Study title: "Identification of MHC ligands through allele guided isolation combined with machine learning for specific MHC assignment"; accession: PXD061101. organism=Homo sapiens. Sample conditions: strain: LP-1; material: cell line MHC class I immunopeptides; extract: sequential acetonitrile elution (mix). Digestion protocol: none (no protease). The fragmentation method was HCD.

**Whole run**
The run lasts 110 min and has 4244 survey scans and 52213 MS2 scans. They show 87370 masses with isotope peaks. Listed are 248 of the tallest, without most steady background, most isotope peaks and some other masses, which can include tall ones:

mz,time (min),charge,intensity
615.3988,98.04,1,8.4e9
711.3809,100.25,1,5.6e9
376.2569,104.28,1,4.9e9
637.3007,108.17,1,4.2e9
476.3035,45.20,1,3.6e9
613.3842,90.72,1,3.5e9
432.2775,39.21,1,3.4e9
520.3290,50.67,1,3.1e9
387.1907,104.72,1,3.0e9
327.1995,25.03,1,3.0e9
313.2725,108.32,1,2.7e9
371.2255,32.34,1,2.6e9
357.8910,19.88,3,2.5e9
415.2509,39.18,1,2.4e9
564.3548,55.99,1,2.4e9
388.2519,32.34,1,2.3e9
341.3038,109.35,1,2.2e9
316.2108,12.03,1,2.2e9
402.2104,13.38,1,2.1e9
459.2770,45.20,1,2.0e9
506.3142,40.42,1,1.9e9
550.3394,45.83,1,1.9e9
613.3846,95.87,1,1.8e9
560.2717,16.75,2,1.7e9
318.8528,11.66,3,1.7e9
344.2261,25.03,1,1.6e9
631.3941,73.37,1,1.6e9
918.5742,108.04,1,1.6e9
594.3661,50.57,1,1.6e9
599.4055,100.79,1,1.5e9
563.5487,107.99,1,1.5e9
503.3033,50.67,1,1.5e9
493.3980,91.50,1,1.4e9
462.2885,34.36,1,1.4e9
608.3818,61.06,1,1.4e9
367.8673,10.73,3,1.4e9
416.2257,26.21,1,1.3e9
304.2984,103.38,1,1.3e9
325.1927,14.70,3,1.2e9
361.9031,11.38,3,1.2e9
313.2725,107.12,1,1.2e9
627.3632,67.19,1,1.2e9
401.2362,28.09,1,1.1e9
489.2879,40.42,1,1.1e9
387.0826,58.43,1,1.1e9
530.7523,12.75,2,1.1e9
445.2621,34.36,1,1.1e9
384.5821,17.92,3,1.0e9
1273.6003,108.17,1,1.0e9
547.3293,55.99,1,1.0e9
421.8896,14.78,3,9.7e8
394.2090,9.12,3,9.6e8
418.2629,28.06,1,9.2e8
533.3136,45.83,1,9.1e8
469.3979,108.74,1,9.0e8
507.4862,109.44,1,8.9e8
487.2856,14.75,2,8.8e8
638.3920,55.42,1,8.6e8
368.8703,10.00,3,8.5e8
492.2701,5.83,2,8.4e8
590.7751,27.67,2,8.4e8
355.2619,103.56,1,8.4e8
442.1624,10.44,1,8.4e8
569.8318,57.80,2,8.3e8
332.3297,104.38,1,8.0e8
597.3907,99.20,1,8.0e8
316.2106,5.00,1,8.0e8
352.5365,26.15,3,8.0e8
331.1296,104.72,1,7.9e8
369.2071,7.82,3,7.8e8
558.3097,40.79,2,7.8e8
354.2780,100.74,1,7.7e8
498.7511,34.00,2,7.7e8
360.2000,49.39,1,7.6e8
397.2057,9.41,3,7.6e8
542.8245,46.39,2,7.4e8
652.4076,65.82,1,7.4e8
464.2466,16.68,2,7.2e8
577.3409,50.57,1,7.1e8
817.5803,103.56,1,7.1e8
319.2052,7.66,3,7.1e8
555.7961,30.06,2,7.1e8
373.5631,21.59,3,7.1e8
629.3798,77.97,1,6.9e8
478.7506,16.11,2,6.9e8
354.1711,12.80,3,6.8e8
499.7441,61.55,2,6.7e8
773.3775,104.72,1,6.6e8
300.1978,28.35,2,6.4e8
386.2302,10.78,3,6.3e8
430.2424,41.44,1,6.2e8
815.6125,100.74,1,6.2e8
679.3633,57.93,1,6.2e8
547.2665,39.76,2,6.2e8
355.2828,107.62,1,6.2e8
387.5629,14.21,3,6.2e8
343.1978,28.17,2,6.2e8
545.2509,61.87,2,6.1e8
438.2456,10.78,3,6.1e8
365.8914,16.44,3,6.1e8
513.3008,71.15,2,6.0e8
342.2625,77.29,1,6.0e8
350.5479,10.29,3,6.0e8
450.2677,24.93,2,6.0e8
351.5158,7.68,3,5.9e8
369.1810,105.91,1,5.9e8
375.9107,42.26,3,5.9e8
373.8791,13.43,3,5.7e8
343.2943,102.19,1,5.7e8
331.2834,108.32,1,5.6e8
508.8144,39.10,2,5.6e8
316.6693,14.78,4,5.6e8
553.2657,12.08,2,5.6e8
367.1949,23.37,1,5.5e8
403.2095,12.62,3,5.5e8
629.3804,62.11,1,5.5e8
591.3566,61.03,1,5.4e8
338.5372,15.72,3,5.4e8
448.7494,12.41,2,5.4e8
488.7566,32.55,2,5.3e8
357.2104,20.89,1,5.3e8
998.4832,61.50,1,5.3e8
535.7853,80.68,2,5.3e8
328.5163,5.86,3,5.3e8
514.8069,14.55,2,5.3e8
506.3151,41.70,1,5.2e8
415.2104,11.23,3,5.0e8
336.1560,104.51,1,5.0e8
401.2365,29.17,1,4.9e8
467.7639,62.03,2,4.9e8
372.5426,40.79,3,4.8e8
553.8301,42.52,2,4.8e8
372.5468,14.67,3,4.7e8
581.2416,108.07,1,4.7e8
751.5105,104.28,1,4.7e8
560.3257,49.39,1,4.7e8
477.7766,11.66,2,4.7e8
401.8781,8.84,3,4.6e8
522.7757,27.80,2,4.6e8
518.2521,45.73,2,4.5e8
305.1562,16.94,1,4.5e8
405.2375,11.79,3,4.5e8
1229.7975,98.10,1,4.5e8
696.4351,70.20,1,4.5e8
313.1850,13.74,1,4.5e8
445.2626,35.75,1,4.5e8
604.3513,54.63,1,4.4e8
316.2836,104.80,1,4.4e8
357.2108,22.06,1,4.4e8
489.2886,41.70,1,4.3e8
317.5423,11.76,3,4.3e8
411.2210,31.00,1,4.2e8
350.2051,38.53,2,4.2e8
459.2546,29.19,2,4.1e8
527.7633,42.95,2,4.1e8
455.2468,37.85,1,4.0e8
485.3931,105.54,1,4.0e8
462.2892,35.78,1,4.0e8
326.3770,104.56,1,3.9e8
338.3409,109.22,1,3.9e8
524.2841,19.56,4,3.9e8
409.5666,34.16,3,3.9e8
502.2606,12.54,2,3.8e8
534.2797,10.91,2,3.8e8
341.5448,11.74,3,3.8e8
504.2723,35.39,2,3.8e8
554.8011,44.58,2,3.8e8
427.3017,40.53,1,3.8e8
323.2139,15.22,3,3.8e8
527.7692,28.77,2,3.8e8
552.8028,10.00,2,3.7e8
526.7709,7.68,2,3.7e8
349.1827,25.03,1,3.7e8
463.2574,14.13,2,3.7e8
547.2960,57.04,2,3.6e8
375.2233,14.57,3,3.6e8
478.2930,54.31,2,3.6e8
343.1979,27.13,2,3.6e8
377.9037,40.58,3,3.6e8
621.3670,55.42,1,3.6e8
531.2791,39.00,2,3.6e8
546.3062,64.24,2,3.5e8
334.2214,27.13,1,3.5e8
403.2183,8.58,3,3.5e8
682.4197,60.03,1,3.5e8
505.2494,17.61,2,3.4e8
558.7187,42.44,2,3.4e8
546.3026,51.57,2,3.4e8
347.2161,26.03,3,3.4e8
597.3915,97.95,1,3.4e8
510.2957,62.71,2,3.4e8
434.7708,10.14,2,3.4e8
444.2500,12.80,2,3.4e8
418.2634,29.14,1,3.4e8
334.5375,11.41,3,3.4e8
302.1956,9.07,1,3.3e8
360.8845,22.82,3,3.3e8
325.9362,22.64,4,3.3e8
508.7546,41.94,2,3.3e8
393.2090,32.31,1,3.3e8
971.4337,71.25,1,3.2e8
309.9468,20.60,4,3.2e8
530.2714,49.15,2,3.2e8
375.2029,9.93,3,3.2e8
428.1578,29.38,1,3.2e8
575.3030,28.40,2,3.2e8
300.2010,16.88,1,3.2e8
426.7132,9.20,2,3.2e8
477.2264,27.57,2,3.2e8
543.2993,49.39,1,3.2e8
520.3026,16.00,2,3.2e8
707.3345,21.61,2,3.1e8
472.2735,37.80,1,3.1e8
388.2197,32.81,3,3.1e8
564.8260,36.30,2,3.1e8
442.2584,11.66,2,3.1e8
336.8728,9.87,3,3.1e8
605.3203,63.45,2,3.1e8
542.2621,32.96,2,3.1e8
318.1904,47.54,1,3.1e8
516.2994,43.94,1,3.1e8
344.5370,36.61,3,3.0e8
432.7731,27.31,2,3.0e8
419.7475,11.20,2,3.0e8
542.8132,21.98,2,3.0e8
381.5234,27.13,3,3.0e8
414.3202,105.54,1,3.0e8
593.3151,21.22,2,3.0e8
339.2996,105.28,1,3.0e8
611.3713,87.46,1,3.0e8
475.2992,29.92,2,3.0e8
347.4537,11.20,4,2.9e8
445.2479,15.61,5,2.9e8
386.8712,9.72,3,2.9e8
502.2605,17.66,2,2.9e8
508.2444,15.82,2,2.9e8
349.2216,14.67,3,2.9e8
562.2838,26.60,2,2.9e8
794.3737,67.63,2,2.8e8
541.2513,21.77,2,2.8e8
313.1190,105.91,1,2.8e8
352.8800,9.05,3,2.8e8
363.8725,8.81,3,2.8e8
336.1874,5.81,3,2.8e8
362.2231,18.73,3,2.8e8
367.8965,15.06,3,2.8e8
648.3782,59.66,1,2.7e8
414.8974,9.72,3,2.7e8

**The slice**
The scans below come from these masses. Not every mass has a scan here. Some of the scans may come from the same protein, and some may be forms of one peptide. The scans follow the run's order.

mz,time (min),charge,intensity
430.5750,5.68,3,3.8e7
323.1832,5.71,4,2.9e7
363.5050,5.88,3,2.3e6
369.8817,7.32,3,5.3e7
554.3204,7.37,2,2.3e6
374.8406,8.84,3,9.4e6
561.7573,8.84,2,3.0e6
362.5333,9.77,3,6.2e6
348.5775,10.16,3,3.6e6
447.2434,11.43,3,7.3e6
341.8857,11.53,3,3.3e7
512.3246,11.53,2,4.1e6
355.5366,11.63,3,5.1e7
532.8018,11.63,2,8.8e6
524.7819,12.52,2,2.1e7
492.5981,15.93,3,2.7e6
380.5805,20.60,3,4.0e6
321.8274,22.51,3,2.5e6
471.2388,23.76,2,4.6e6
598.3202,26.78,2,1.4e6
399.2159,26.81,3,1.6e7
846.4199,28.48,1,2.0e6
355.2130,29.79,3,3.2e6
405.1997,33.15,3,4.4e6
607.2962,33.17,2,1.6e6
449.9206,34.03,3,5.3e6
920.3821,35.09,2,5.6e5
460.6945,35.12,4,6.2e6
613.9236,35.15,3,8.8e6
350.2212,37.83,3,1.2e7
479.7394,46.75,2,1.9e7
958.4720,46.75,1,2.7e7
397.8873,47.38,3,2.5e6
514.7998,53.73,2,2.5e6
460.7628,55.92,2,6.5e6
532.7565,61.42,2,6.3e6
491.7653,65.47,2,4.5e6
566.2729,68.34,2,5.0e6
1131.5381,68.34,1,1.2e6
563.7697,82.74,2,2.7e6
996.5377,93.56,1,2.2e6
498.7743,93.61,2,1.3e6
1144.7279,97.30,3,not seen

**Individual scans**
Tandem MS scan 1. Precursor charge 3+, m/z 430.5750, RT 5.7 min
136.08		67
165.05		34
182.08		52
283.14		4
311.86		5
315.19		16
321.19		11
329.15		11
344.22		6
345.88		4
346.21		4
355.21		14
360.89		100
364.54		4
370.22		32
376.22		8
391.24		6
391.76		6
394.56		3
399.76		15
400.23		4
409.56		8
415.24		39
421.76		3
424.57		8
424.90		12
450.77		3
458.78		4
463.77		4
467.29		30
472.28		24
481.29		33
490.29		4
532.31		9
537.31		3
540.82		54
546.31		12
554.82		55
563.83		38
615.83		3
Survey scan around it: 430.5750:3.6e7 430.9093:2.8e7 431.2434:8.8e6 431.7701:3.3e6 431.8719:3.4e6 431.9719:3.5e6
Fragment annotation:
y1 182.08
y2 329.15
b6^2 399.76
b7^2 481.29
b8^2 554.82
b6-NH3^2 391.24
b7-H2O^2 472.28
b8-NH3^2 546.31
precursor-H2O^3 424.57
precursor-NH3^3 424.90
Y immonium 136.08
Rank 1: RTRKQKYFY - 90%
Source protein: Dual specificity protein kinase CLK3 (CLK3, P49761)

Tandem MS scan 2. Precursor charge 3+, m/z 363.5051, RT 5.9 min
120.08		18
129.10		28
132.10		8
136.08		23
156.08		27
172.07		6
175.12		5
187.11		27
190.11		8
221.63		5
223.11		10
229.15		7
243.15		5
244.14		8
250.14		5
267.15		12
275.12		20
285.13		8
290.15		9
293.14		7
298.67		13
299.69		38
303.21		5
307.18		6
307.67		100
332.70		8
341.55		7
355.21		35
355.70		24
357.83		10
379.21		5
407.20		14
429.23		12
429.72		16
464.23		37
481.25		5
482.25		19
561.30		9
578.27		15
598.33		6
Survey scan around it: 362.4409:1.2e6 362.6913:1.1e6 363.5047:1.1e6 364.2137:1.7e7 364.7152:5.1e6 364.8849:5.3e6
Fragment annotation:
y1 156.08
y2 293.14
b2 244.14
b3 407.20
b5 578.27
y2-H2O 275.12
a3 379.21
precursor-NH3^3 357.83
F immonium 120.08
Y immonium 136.08
Rank 1: RSYGNAFHH - 99%
Source protein: Forkhead box protein N2 (FOXN2, P32314)

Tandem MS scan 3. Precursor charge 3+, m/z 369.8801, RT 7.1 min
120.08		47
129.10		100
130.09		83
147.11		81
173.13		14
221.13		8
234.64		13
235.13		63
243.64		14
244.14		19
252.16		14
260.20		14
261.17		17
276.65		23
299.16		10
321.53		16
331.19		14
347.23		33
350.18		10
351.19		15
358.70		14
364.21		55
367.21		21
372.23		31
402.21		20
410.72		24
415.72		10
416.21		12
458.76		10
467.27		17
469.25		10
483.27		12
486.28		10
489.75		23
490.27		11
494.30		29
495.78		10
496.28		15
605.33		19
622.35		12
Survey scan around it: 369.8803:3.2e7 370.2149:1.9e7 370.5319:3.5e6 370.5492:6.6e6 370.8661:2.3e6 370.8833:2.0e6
Fragment annotation:
y1 147.11
y2 260.20
y3 347.23
y4 494.30
y5 622.35
b2 244.14
b3 372.23
b4 486.28
b4^2 243.64
y1-H2O 129.10
y1-NH3 130.09
y5-NH3 605.33
b4-NH3 469.25
b4-H2O^2 234.64
b4-NH3^2 235.13
b5-NH3^2 299.16
b7-H2O^2 415.72
b7-NH3^2 416.21
precursor-NH3^3 364.21
F immonium 120.08
Rank 1: RSKNQFSLK - 99%
Source protein: Immunoglobulin heavy variable 4-30-2 (IGHV4-30-2, A0A087WSY4)

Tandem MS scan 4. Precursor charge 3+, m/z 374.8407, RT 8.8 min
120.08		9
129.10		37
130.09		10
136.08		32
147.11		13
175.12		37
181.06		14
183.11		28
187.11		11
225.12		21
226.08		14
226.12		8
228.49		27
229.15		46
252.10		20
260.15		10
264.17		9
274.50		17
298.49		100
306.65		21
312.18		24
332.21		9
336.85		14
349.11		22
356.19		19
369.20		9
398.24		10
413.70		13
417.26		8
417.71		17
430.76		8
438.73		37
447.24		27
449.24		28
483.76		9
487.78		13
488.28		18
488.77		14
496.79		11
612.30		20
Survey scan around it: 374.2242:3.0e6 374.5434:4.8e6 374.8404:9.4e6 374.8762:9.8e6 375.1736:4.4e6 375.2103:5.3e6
Fragment annotation:
y1 175.12
y2 312.18
y3 449.24
y3^2 225.12
y4 612.30
y4^2 306.65
y5^2 356.19
y6^2 413.70
b2 226.08
Y immonium 136.08
Rank 1: (pyro)-QNADVYHHR - 99%
Source protein: Mitochondrial import receptor subunit TOM70 (TOMM70, O94826)

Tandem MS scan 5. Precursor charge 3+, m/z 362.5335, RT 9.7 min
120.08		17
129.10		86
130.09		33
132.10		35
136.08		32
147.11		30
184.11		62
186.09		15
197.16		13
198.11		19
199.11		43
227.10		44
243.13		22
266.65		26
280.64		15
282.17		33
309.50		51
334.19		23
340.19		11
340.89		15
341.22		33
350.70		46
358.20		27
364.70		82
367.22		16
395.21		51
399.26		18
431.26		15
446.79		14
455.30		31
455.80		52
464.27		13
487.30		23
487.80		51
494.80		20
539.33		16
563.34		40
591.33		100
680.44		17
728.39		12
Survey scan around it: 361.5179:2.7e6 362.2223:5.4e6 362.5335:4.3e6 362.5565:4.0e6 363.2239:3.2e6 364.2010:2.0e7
Fragment annotation:
y1 132.10
y3 358.20
b3 395.21
b3^2 198.11
b5 591.33
b6 728.39
b6^2 364.70
y2-H2O 243.13
y3-H2O 340.19
a3 367.22
a5 563.34
int(HPV) 334.19
Rank 1: RTHPVHPEL - 99%
Source protein: DNA replication licensing factor MCM6 (MCM6, Q14566)

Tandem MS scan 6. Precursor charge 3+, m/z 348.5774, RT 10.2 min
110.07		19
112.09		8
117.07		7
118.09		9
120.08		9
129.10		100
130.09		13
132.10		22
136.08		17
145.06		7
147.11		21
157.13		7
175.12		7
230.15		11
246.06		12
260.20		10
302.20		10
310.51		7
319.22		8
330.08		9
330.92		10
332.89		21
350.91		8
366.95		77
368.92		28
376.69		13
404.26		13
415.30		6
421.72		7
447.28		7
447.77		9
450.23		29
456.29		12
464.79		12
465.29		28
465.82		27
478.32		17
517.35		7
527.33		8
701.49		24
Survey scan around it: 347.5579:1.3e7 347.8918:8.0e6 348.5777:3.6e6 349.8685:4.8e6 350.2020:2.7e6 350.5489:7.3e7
Fragment annotation:
y1 147.11
y2 260.20
y6 701.49
y7^2 415.30
y8^2 465.82
y1-H2O 129.10
y1-NH3 130.09
Rank 1: ITKTKVILK - 99%
Source protein: Zinc finger protein 684 (ZNF684, Q5T5D7)

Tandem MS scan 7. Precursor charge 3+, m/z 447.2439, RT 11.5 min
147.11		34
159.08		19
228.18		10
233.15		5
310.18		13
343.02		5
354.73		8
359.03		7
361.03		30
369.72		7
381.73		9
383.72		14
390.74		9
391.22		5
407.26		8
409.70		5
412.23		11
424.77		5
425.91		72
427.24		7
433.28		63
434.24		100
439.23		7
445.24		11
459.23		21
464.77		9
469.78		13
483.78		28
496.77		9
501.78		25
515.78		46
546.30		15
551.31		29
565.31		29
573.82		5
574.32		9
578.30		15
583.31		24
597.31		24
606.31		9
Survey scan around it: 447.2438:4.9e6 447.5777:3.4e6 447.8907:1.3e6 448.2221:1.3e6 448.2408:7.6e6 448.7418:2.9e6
Fragment annotation:
y1 147.11
y2 310.18
b7^2 409.70
b8^2 459.23
b9^2 515.78
b10^2 597.31
y10-H2O^2 583.31
a2 228.18
precursor-CH4SO^3 425.91
Rank 1: RVM(ox)GDRSVLYK - 90%
Source protein: ER membrane protein complex subunit 1 (EMC1, Q8N766)

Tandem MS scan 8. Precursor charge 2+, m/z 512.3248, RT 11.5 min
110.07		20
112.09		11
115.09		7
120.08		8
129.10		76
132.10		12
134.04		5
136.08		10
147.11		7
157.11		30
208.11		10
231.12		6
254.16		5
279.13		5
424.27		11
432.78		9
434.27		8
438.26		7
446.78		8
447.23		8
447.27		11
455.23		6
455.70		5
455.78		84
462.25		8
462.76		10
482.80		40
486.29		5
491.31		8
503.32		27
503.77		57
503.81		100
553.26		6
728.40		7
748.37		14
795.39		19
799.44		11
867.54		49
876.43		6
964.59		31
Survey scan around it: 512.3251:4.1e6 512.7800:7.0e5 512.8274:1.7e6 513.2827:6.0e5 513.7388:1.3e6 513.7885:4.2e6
Fragment annotation:
y1 132.10
y5 486.29
y8 867.54
y8^2 434.27
b2 254.16
b8^2 446.78
b8-NH3^2 438.26
precursor-H2O^2 503.32
precursor-NH3^2 503.81
R-NH3 immonium 112.09
Rank 1: RPKRPGSLL - 85% or RPGPLKRSL - 5%
Source protein: Anoctamin-8 (ANO8, Q9HCE9)

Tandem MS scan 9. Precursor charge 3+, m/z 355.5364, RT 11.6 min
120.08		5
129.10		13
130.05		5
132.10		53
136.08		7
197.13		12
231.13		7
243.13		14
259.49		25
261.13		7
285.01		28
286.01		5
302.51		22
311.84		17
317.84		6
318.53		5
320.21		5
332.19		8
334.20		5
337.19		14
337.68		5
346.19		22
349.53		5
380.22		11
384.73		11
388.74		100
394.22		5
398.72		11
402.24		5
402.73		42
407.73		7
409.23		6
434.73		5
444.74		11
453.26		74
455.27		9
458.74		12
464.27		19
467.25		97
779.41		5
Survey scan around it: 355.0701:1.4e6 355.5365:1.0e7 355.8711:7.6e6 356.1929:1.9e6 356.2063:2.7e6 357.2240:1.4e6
Fragment annotation:
y1 132.10
y8^2 464.27
b6^2 346.19
b7^2 402.73
b8^2 467.25
y2-H2O 243.13
y8-H2O^2 455.27
b6-H2O^2 337.19
b6-NH3^2 337.68
b7-NH3^2 394.22
b8-NH3^2 458.74
precursor-H2O^3 349.53
Rank 1: HPRRGSLEL - 99%
Source protein: Proprotein convertase subtilisin/kexin type 7 (PCSK7, Q16549)

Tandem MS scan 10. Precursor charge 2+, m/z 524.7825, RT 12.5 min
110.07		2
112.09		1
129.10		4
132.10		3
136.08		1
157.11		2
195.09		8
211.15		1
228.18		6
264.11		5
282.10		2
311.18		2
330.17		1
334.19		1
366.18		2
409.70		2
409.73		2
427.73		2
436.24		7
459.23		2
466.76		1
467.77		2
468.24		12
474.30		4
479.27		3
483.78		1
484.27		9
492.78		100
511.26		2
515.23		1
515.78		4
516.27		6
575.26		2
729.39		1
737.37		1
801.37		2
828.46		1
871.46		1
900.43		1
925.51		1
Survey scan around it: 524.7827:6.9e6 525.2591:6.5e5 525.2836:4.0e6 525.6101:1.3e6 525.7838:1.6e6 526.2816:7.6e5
Fragment annotation:
y1 132.10
y4 474.30
b5 575.26
b6^2 366.18
b7^2 409.70
b8^2 459.23
y7-CH4SO 729.39
y8-CH4SO 828.46
b5-CH4SO 511.26
b7-NH3 801.37
b8-NH3 900.43
a2 228.18
precursor-CH4SO^2 492.78
precursor-H2O^2 515.78
precursor-NH3^2 516.27
R-NH3 immonium 112.09
Rank 1: RVM(ox)GDRSVL - 99%
Source protein: ER membrane protein complex subunit 1 (EMC1, Q8N766)

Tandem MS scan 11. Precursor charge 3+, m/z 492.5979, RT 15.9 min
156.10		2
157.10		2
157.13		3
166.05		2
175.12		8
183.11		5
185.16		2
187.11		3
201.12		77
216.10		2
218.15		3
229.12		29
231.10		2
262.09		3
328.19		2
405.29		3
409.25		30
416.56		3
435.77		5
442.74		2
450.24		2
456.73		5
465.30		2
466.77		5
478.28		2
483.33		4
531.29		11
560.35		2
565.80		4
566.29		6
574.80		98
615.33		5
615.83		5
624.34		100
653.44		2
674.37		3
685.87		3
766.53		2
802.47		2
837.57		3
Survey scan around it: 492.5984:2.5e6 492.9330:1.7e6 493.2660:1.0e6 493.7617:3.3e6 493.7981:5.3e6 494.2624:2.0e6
Fragment annotation:
y1 175.12
y5 560.35
y7^2 409.25
y8^2 466.77
y9^2 531.29
y10^2 574.80
y11^2 624.34
y11^3 416.56
b2 229.12
b3 328.19
y10-H2O^2 565.80
y10-NH3^2 566.29
y11-H2O^2 615.33
y11-NH3^2 615.83
a2 201.12
int(VS) 187.11
Rank 1: DLVSEDTRKGTVR - 99%
Source protein: Nuclear protein localization protein 4 homolog (NPLOC4, Q8TAT6)

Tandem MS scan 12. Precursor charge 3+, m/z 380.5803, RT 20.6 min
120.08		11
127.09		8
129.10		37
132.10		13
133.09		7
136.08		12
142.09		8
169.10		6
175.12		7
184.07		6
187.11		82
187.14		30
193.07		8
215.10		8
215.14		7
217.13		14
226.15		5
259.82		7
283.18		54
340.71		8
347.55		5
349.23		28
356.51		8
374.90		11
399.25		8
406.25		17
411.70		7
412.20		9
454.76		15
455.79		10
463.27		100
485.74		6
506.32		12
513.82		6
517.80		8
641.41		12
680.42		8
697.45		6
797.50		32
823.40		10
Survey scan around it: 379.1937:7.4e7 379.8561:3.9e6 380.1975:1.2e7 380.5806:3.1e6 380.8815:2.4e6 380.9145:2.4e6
Fragment annotation:
y1 132.10
y5 641.41
y7 797.50
y7^2 399.25
y8^2 455.79
y9^2 506.32
precursor-NH3^3 374.90
Rank 1: KTLGVQRPKL - 90%
Source protein: Myb-binding protein 1A (MYBBP1A, Q9BQG0)

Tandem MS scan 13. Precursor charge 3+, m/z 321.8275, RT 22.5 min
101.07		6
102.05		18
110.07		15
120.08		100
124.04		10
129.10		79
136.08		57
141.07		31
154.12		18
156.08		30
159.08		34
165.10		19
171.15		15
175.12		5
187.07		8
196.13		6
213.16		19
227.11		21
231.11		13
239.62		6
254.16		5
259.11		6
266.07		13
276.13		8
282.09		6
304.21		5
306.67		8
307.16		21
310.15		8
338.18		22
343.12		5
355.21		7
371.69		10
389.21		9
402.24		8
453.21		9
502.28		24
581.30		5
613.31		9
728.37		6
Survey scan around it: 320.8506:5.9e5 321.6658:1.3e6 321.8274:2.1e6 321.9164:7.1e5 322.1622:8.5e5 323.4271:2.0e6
Fragment annotation:
y1 156.08
y2 227.11
y3 355.21
y4 502.28
y6^2 389.21
b2 187.07
y3-NH3 338.18
y5-NH3 613.31
y5-NH3^2 307.16
a2 159.08
int(FQ) 276.13
Q immonium 101.07
E immonium 102.05
H immonium 110.07
F immonium 120.08
Rank 1: GEFQFKAH - 99%
Source protein: Myoneurin (MYNN, Q9NPC7)

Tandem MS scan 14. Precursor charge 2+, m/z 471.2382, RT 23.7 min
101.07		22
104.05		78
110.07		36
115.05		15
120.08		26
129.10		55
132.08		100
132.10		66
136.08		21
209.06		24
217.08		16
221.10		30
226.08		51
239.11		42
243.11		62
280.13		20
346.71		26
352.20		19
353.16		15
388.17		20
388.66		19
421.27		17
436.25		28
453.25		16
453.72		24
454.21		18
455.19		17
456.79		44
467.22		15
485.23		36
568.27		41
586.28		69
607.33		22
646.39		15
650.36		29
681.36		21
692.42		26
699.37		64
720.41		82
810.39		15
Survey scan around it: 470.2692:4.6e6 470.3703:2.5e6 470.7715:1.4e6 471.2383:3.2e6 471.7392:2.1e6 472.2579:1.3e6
Fragment annotation:
y1 132.10
y4 485.23
y5 586.28
y6 699.37
b2 243.11
y4-H2O 467.22
y5-H2O 568.27
y6-H2O 681.36
y7-NH3 810.39
b2-NH3 226.08
int(LTH) 352.20
int(THTD) 455.19
Q immonium 101.07
H immonium 110.07
Rank 1: NQLTHTDL - 98%
Source protein: Dual specificity protein kinase CLK3 (CLK3, P49761)

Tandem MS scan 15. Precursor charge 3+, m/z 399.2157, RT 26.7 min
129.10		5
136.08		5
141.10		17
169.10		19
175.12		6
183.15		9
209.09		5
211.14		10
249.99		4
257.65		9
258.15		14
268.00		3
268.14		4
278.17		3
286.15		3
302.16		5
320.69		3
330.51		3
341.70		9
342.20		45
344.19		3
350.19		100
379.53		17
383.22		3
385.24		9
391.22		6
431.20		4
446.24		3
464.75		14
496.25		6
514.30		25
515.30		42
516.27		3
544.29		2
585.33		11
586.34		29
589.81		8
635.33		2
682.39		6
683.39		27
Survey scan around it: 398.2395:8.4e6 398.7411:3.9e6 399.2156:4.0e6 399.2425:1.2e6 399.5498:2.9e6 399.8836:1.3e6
Fragment annotation:
y4 496.25
y6^2 383.22
y7^2 464.75
b2 268.14
b3 431.20
b4 544.29
y5-NH3 635.33
Y immonium 136.08
Rank 1: (pyro)-QRYLRSSRF - 90%
Source protein: High affinity 3',5'-cyclic-AMP phosphodiesterase 7A (PDE7A, Q13946)

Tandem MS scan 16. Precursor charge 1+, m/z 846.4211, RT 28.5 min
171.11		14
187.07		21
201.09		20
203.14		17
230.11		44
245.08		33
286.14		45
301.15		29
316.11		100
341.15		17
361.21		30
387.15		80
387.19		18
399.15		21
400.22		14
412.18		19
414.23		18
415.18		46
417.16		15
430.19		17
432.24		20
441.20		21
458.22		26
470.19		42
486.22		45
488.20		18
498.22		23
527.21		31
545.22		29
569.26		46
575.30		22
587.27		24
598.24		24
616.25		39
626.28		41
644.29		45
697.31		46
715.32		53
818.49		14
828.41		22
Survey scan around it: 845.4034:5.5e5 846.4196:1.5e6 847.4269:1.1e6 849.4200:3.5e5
Fragment annotation:
y2 203.14
y4 361.21
y5 432.24
b2 171.11
b3 286.14
b4 415.18
b5 486.22
b6 587.27
b7 644.29
b8 715.32
y5-H2O 414.23
b6-H2O 569.26
b7-H2O 626.28
b8-H2O 697.31
a4 387.19
a5 458.22
precursor-H2O 828.41
int(AD) 187.07
int(EA) 201.09
int(ATG) 230.11
int(DE) 245.08
int(ATGA) 301.15
int(ADE) 316.11
int(ADEA) 387.15
int(DEAT) 417.16
Rank 1: VADEATGAL - 99%
Source protein: Valine--tRNA ligase (VARS1, P26640)

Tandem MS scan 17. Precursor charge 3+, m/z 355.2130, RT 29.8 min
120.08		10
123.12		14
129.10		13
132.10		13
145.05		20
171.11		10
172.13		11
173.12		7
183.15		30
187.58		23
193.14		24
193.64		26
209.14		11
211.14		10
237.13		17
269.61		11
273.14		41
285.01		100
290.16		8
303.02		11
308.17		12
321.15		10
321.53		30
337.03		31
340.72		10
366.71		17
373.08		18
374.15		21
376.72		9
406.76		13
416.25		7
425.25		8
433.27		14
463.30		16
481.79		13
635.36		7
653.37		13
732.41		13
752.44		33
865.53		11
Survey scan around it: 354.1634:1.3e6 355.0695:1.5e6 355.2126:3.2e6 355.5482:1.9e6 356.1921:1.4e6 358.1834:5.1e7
Fragment annotation:
y1 132.10
y5 653.37
y6 752.44
y6^2 376.72
y7 865.53
y7^2 433.27
y8^2 481.79
y8^3 321.53
y5-H2O 635.36
a2 171.11
Rank 1: TPIVERHVL - 99%
Source protein: Discoidin, CUB and LCCL domain-containing protein 1 (DCBLD1, Q8N8Z6)

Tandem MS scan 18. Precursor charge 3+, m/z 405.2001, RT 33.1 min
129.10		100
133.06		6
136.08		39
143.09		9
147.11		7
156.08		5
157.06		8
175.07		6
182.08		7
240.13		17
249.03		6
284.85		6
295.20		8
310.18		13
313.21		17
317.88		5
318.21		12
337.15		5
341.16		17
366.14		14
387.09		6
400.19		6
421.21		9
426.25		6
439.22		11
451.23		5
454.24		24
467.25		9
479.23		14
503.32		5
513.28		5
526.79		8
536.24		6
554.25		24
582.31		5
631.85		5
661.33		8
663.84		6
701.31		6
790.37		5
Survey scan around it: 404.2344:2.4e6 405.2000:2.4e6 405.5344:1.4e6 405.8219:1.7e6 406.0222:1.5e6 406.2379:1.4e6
Fragment annotation:
y1 182.08
y2 310.18
y3 439.22
y4 554.25
y5 701.31
b3 400.19
b4 513.28
y3-H2O 421.21
y4-H2O 536.24
Y immonium 136.08
Rank 1: NERLFDEKY - 99%
Source protein: Mitochondrial import inner membrane translocase subunit Tim29 (TIMM29, Q9BSF4)

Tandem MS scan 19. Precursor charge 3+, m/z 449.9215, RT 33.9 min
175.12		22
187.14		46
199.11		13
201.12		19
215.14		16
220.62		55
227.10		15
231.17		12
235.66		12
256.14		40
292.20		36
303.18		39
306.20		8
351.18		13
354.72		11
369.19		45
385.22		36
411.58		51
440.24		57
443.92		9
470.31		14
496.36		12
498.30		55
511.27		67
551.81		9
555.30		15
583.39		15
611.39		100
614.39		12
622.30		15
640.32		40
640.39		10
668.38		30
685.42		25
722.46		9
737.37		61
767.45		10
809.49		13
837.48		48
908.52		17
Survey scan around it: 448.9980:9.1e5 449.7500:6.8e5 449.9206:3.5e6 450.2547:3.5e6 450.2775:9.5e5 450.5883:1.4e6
Fragment annotation:
y1 175.12
y2 303.18
y3 440.24
y3^2 220.62
y4 511.27
y4^2 256.14
y5 640.32
y6 737.37
y6^2 369.19
y10^3 411.58
b3 385.22
b4 498.30
b5 611.39
b5^2 306.20
b6^2 354.72
b7 837.48
b8 908.52
y5-H2O 622.30
y9-NH3^2 551.81
a2 201.12
a4 470.31
a5 583.39
a7 809.49
precursor-H2O^3 443.92
int(PE-CO) 199.11
int(PE) 227.10
int(LRIL) 496.36
Rank 1: DLRILPEAHQR - 99%
Source protein: Valine--tRNA ligase (VARS1, P26640)

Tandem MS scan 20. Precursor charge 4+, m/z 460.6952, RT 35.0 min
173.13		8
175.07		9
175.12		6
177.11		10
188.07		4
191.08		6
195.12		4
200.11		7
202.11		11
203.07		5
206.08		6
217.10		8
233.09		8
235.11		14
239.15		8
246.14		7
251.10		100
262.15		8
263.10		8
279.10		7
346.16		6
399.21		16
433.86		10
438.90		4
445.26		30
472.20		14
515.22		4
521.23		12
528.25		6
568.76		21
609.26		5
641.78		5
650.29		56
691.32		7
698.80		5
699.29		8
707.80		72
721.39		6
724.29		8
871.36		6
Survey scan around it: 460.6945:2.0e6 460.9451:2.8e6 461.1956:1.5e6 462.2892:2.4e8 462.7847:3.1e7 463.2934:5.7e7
Fragment annotation:
y1 175.12
y2 262.15
y3 399.21
y3^2 200.11
y4 528.25
y5 691.32
y5^2 346.16
y9^2 568.76
y10^2 650.29
y10^3 433.86
y11^2 707.80
y11^3 472.20
y12^3 521.23
b2 279.10
y10-NH3^2 641.78
y11-H2O^2 698.80
y11-NH3^2 699.29
a2 251.10
int(SD-CO) 175.07
int(SD) 203.07
int(FD-CO) 235.11
int(FD) 263.10
Rank 1: DYFDYSRSDYEHSR - 99%
Source protein: Pre-mRNA-splicing factor CWC22 homolog (CWC22, Q9HCG8)

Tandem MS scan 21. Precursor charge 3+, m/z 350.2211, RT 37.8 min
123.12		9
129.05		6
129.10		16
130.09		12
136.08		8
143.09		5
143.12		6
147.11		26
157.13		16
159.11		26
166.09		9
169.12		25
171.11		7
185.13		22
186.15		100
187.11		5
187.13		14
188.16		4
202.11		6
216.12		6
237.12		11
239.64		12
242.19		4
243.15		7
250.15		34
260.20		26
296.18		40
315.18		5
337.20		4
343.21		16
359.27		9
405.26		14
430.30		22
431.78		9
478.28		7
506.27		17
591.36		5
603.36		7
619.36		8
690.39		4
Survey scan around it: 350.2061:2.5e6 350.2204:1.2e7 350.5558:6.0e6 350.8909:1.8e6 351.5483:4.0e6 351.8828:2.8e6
Fragment annotation:
y1 147.11
y2 260.20
y3 359.27
y4 430.30
y7^2 431.78
b2 187.11
b3 343.21
b4 506.27
b5 619.36
b6 690.39
y1-H2O 129.10
y1-NH3 130.09
y2-H2O 242.19
a2 159.11
a4 478.28
a5 591.36
Y immonium 136.08
Rank 1: SVRYIAVLK - 99%
Source protein: ER membrane protein complex subunit 1 (EMC1, Q8N766)

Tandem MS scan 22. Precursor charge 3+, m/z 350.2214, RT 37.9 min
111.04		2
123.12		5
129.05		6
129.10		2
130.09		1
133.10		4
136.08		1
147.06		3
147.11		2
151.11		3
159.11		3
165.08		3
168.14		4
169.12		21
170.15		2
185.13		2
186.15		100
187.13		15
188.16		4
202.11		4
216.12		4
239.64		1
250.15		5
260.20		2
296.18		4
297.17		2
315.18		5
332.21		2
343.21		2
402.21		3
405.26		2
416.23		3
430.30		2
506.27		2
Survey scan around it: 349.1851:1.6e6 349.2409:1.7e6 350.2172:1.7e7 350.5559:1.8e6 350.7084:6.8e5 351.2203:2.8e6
The same precursor as scan 21 and at about the same time. The peaks in common include scan 21's b3, b4, y1, y2 and y4.
Fragment annotation:
y1 147.11
y2 260.20
y4 430.30
b3 343.21
b4 506.27
y1-H2O 129.10
y1-NH3 130.09
a2 159.11
Y immonium 136.08
Rank 1: SVRYIAVLK - 90%
Source protein: ER membrane protein complex subunit 1 (EMC1, Q8N766)

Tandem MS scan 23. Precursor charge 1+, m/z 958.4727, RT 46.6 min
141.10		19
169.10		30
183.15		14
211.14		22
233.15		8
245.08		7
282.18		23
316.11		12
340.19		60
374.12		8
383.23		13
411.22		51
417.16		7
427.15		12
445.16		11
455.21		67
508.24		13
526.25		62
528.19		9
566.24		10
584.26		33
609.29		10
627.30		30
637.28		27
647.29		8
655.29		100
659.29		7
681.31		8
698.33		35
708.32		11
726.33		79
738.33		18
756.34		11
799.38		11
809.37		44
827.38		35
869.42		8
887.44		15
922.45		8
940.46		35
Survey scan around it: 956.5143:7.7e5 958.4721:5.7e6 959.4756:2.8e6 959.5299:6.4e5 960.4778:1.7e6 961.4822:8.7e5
Fragment annotation:
y2 233.15
y8 887.44
b2 169.10
b3 282.18
b4 411.22
b5 526.25
b6 655.29
b7 726.33
b8 827.38
y6-H2O 659.29
y8-H2O 869.42
b5-H2O 508.24
b6-H2O 637.28
b7-H2O 708.32
b8-H2O 809.37
a2 141.10
a4 383.23
a6 627.30
a7 698.33
a8 799.38
precursor-H2O 940.46
int(PL-CO) 183.15
int(PL) 211.14
int(ED) 245.08
int(DEA) 316.11
int(PLE) 340.19
int(EDE) 374.12
int(DEAT) 417.16
int(EDEA) 445.16
int(PLED) 455.21
int(PLEDE) 584.26
Rank 1: APLEDEATL - 99%
Source protein: Ubiquitin-like FUBI-ribosomal protein eS30 fusion protein (FAU, P62861)

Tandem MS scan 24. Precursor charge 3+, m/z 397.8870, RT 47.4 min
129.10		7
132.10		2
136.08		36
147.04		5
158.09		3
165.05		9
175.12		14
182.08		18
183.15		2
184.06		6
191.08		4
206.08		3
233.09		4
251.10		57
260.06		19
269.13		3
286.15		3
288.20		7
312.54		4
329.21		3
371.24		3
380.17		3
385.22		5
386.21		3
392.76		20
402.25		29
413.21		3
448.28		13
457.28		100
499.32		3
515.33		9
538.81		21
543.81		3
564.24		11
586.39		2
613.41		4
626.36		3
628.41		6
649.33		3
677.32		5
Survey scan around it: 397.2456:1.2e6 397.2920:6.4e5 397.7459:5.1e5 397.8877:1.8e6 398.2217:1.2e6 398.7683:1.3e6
Fragment annotation:
y1 175.12
y2 288.20
y3 402.25
y4 515.33
y5 628.41
y6^2 392.76
y7^2 457.28
y8^2 538.81
b4 564.24
b5 677.32
y1-NH3 158.09
y3-NH3 385.22
y7-H2O^2 448.28
a2 251.10
a5 649.33
int(ER) 286.15
Y immonium 136.08
Rank 1: DYERIINLR - 99%
Source protein: Aldehyde dehydrogenase family 3 member A2 (ALDH3A2, P51648)

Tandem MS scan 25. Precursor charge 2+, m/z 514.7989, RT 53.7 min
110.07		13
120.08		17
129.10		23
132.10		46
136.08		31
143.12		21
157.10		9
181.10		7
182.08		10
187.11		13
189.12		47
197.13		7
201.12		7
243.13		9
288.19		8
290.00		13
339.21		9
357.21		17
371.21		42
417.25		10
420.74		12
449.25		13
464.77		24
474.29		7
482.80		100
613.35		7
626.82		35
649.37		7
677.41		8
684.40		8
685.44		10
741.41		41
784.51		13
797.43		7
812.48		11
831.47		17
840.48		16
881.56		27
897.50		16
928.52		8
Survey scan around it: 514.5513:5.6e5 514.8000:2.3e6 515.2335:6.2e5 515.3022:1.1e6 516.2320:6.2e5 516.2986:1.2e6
Fragment annotation:
y1 132.10
y2 189.12
y3 288.19
y6 685.44
y7 784.51
y8 881.56
b5 613.35
b6 741.41
b6^2 371.21
b7 840.48
b7^2 420.74
b8 897.50
b8^2 449.25
b2-CH4SO 181.10
b6-CH4SO 677.41
a7 812.48
precursor-CH4SO^2 482.80
int(VG-CO) 129.10
int(VG) 157.10
int(PV) 197.13
Rank 1: M(ox)PVRLQVGL - 99%
Source protein: Carbohydrate sulfotransferase 15 (CHST15, Q7LFX5)

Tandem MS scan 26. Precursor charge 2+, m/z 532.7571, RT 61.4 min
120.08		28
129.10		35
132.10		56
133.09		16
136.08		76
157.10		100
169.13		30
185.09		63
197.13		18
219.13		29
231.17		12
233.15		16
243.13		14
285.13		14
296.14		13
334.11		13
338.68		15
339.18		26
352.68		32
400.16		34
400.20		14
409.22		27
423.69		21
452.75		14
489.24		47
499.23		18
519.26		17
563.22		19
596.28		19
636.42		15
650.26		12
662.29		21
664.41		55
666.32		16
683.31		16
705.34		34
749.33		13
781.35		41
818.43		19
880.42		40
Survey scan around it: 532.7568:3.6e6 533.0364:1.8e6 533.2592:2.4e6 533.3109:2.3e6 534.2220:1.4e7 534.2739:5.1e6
Fragment annotation:
y1 132.10
y2 219.13
y4 519.26
y5 666.32
y6 781.35
y7 880.42
y8^2 489.24
b2 185.09
b6 683.31
b7^2 423.69
a2 157.10
int(PV-CO) 169.13
int(PV) 197.13
int(FH) 285.13
int(DFH) 400.16
int(VDFH) 499.23
int(DFHY) 563.22
int(PVDFH) 596.28
F immonium 120.08
Y immonium 136.08
Rank 1: SPVDFHYSL - 99%
Source protein: Pro-neuregulin-2, membrane-bound isoform (NRG2, O14511)

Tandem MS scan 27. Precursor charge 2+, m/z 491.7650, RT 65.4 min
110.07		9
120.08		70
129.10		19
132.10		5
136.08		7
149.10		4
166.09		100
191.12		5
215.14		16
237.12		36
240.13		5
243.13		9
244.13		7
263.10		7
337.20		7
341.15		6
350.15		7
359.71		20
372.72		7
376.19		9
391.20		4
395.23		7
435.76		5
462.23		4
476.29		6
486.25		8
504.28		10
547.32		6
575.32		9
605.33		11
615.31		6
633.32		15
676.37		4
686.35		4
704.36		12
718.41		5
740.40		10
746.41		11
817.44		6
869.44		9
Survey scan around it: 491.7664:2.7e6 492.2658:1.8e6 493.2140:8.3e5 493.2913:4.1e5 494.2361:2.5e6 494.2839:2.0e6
Fragment annotation:
y1 166.09
y2 237.12
y6 740.40
y7 869.44
b2 243.13
b4 486.25
b5 633.32
b6 746.41
b7 817.44
b5-H2O 615.31
a2 215.14
a5 605.33
a6 718.41
int(KD) 244.13
int(DF) 263.10
int(DFI) 376.19
int(KDF) 391.20
int(KDFI) 504.28
F immonium 120.08
Rank 1: IEKDFIAF - 99%
Source protein: Caspase-1 (CASP1, P29466)

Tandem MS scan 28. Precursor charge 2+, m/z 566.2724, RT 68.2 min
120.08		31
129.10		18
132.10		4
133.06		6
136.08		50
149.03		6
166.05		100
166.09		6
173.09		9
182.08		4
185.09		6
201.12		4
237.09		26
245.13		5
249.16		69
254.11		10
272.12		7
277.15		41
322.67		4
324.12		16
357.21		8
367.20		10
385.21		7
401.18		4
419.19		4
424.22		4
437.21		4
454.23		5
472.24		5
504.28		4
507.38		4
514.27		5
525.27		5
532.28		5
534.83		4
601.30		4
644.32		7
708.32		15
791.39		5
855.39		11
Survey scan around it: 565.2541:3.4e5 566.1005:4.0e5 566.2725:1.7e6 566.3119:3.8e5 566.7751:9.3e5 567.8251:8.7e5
Fragment annotation:
y1 166.05
y2 237.09
y3 324.12
y4 437.21
y7 708.32
y8 855.39
b2 277.15
b3 424.22
y2-CH4SO 173.09
y4-H2O 419.19
y7-CH4SO 644.32
y8-CH4SO 791.39
a2 249.16
int(PS) 185.09
int(SI) 201.12
int(FP) 245.13
int(PSS-H2O) 254.11
int(PSS) 272.12
int(PSSI) 385.21
int(PSSIS) 472.24
F immonium 120.08
Y immonium 136.08
Rank 1: YIFPSSISAM(ox) - 99%
Source protein: ER membrane protein complex subunit 1 (EMC1, Q8N766)

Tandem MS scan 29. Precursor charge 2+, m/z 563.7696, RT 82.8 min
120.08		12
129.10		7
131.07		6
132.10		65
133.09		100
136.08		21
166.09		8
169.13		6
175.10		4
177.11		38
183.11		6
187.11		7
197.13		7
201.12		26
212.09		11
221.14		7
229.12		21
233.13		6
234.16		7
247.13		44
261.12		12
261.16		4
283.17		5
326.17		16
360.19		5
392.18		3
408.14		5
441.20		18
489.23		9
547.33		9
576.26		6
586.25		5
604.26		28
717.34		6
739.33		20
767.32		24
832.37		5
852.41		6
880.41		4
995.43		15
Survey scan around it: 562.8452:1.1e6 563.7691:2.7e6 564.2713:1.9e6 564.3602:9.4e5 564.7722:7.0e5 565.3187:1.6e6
Fragment annotation:
y1 132.10
y2 247.13
b2 261.12
b3 360.19
b4 489.23
b5 604.26
b6 767.32
b7 880.41
b8 995.43
y2-H2O 229.12
b5-H2O 586.25
a2 233.13
a5 576.26
a6 739.33
a7 852.41
int(PV-CO) 169.13
int(PV) 197.13
int(PVE) 326.17
int(DYL) 392.18
int(EDY) 408.14
int(PVED) 441.20
int(PVEDYL) 717.34
Y immonium 136.08
Rank 1: YPVEDYLDL - 99%
Source protein: Carbohydrate sulfotransferase 15 (CHST15, Q7LFX5)

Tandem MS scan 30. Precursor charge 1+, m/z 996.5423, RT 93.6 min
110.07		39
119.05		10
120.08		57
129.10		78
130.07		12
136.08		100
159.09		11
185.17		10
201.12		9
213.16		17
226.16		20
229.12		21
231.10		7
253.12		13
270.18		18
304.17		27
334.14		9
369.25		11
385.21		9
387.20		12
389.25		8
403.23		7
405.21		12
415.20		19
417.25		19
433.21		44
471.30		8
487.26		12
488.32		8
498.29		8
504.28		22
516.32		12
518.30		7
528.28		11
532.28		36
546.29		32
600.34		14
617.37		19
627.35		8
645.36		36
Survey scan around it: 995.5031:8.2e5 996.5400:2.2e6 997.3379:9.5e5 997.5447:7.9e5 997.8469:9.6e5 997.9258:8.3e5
Fragment annotation:
y2 253.12
b2 229.12
b4 433.21
b5 532.28
b6 645.36
b4-H2O 415.20
b6-H2O 627.35
a2 201.12
a4 405.21
a5 504.28
a6 617.37
int(GVL) 270.18
int(FGV) 304.17
int(EFG) 334.14
int(GVLV) 369.25
int(FGVL) 417.25
F immonium 120.08
Rank 1: VEFGVLVSF - 99%
Source protein: Valine--tRNA ligase (VARS1, P26640)

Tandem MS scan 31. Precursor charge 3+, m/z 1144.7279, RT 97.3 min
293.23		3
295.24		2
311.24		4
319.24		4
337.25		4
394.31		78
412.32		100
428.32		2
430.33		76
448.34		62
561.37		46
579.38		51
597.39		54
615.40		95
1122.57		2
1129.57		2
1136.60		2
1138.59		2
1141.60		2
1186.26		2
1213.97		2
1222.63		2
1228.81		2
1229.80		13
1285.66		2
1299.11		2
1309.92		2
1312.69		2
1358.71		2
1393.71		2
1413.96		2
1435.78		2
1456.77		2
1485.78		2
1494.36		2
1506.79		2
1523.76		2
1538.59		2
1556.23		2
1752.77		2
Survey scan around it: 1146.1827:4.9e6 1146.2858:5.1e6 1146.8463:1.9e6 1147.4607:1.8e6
Fragment annotation: none
Rank 1: no confident match

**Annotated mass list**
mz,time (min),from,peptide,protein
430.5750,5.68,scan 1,RTRKQKYFY,CLK3
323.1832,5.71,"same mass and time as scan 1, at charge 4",RTRKQKYFY,CLK3
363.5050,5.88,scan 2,RSYGNAFHH,FOXN2
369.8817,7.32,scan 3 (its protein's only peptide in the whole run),RSKNQFSLK,IGHV4-30-2 (rests on one peptide)
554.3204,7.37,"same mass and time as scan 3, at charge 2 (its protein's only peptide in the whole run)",RSKNQFSLK,IGHV4-30-2 (rests on one peptide)
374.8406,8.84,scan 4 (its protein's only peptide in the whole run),(pyro)-QNADVYHHR,TOMM70 (rests on one peptide)
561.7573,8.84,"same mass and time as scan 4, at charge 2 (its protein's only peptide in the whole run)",(pyro)-QNADVYHHR,TOMM70 (rests on one peptide)
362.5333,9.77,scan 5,RTHPVHPEL,MCM6
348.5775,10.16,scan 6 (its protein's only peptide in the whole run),ITKTKVILK,ZNF684 (rests on one peptide)
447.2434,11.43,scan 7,RVM(ox)GDRSVLYK,EMC1
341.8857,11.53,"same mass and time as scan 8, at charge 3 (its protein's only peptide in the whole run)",RPKRPGSLL,ANO8 (rests on one peptide)
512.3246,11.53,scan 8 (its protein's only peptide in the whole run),RPKRPGSLL,ANO8 (rests on one peptide)
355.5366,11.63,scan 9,HPRRGSLEL,PCSK7
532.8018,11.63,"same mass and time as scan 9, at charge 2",HPRRGSLEL,PCSK7
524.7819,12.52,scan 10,RVM(ox)GDRSVL,EMC1
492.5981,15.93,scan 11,DLVSEDTRKGTVR,NPLOC4
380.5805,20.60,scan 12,KTLGVQRPKL,MYBBP1A
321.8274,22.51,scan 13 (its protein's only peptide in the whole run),GEFQFKAH,MYNN (rests on one peptide)
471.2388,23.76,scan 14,NQLTHTDL,CLK3
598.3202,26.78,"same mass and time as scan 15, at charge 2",(pyro)-QRYLRSSRF,PDE7A
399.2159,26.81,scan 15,(pyro)-QRYLRSSRF,PDE7A
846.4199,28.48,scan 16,VADEATGAL,VARS1
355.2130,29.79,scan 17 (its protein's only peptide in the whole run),TPIVERHVL,DCBLD1 (rests on one peptide)
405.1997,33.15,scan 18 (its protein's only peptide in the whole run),NERLFDEKY,TIMM29 (rests on one peptide)
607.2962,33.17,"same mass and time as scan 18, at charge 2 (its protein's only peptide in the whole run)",NERLFDEKY,TIMM29 (rests on one peptide)
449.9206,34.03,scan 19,DLRILPEAHQR,VARS1
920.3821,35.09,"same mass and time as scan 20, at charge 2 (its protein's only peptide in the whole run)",DYFDYSRSDYEHSR,CWC22 (rests on one peptide)
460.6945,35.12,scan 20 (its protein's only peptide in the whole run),DYFDYSRSDYEHSR,CWC22 (rests on one peptide)
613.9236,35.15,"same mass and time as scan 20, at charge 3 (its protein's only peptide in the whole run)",DYFDYSRSDYEHSR,CWC22 (rests on one peptide)
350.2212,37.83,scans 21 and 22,SVRYIAVLK,EMC1
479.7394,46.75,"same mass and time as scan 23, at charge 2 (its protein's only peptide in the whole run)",APLEDEATL,FAU (rests on one peptide)
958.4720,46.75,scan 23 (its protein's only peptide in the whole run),APLEDEATL,FAU (rests on one peptide)
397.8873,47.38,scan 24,DYERIINLR,ALDH3A2
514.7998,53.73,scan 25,M(ox)PVRLQVGL,CHST15
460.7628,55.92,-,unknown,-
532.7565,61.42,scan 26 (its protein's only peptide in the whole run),SPVDFHYSL,NRG2 (rests on one peptide)
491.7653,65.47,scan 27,IEKDFIAF,CASP1
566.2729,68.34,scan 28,YIFPSSISAM(ox),EMC1
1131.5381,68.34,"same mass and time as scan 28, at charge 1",YIFPSSISAM(ox),EMC1
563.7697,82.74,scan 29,YPVEDYLDL,CHST15
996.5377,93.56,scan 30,VEFGVLVSF,VARS1
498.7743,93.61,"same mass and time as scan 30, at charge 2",VEFGVLVSF,VARS1
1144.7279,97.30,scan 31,unknown,-

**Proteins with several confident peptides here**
- Scans 1 and 14: 2 peptides of Dual specificity protein kinase CLK3 (CLK3, P49761). These scans cover residues 277-284 and 400-408 of its 490 residues.
- Scans 7, 10, 21, 22 and 28: 4 peptides of ER membrane protein complex subunit 1 (EMC1, Q8N766). These scans cover residues 139-147, 724-734 and 838-847 of its 993 residues.
- Scans 16, 19 and 30: 3 peptides of Valine--tRNA ligase (VARS1, P26640). These scans cover residues 510-518, 697-707 and 1138-1146 of its 1264 residues.
- Scans 25 and 29: 2 peptides of Carbohydrate sulfotransferase 15 (CHST15, Q7LFX5). These scans cover residues 308-316 and 448-456 of its 561 residues.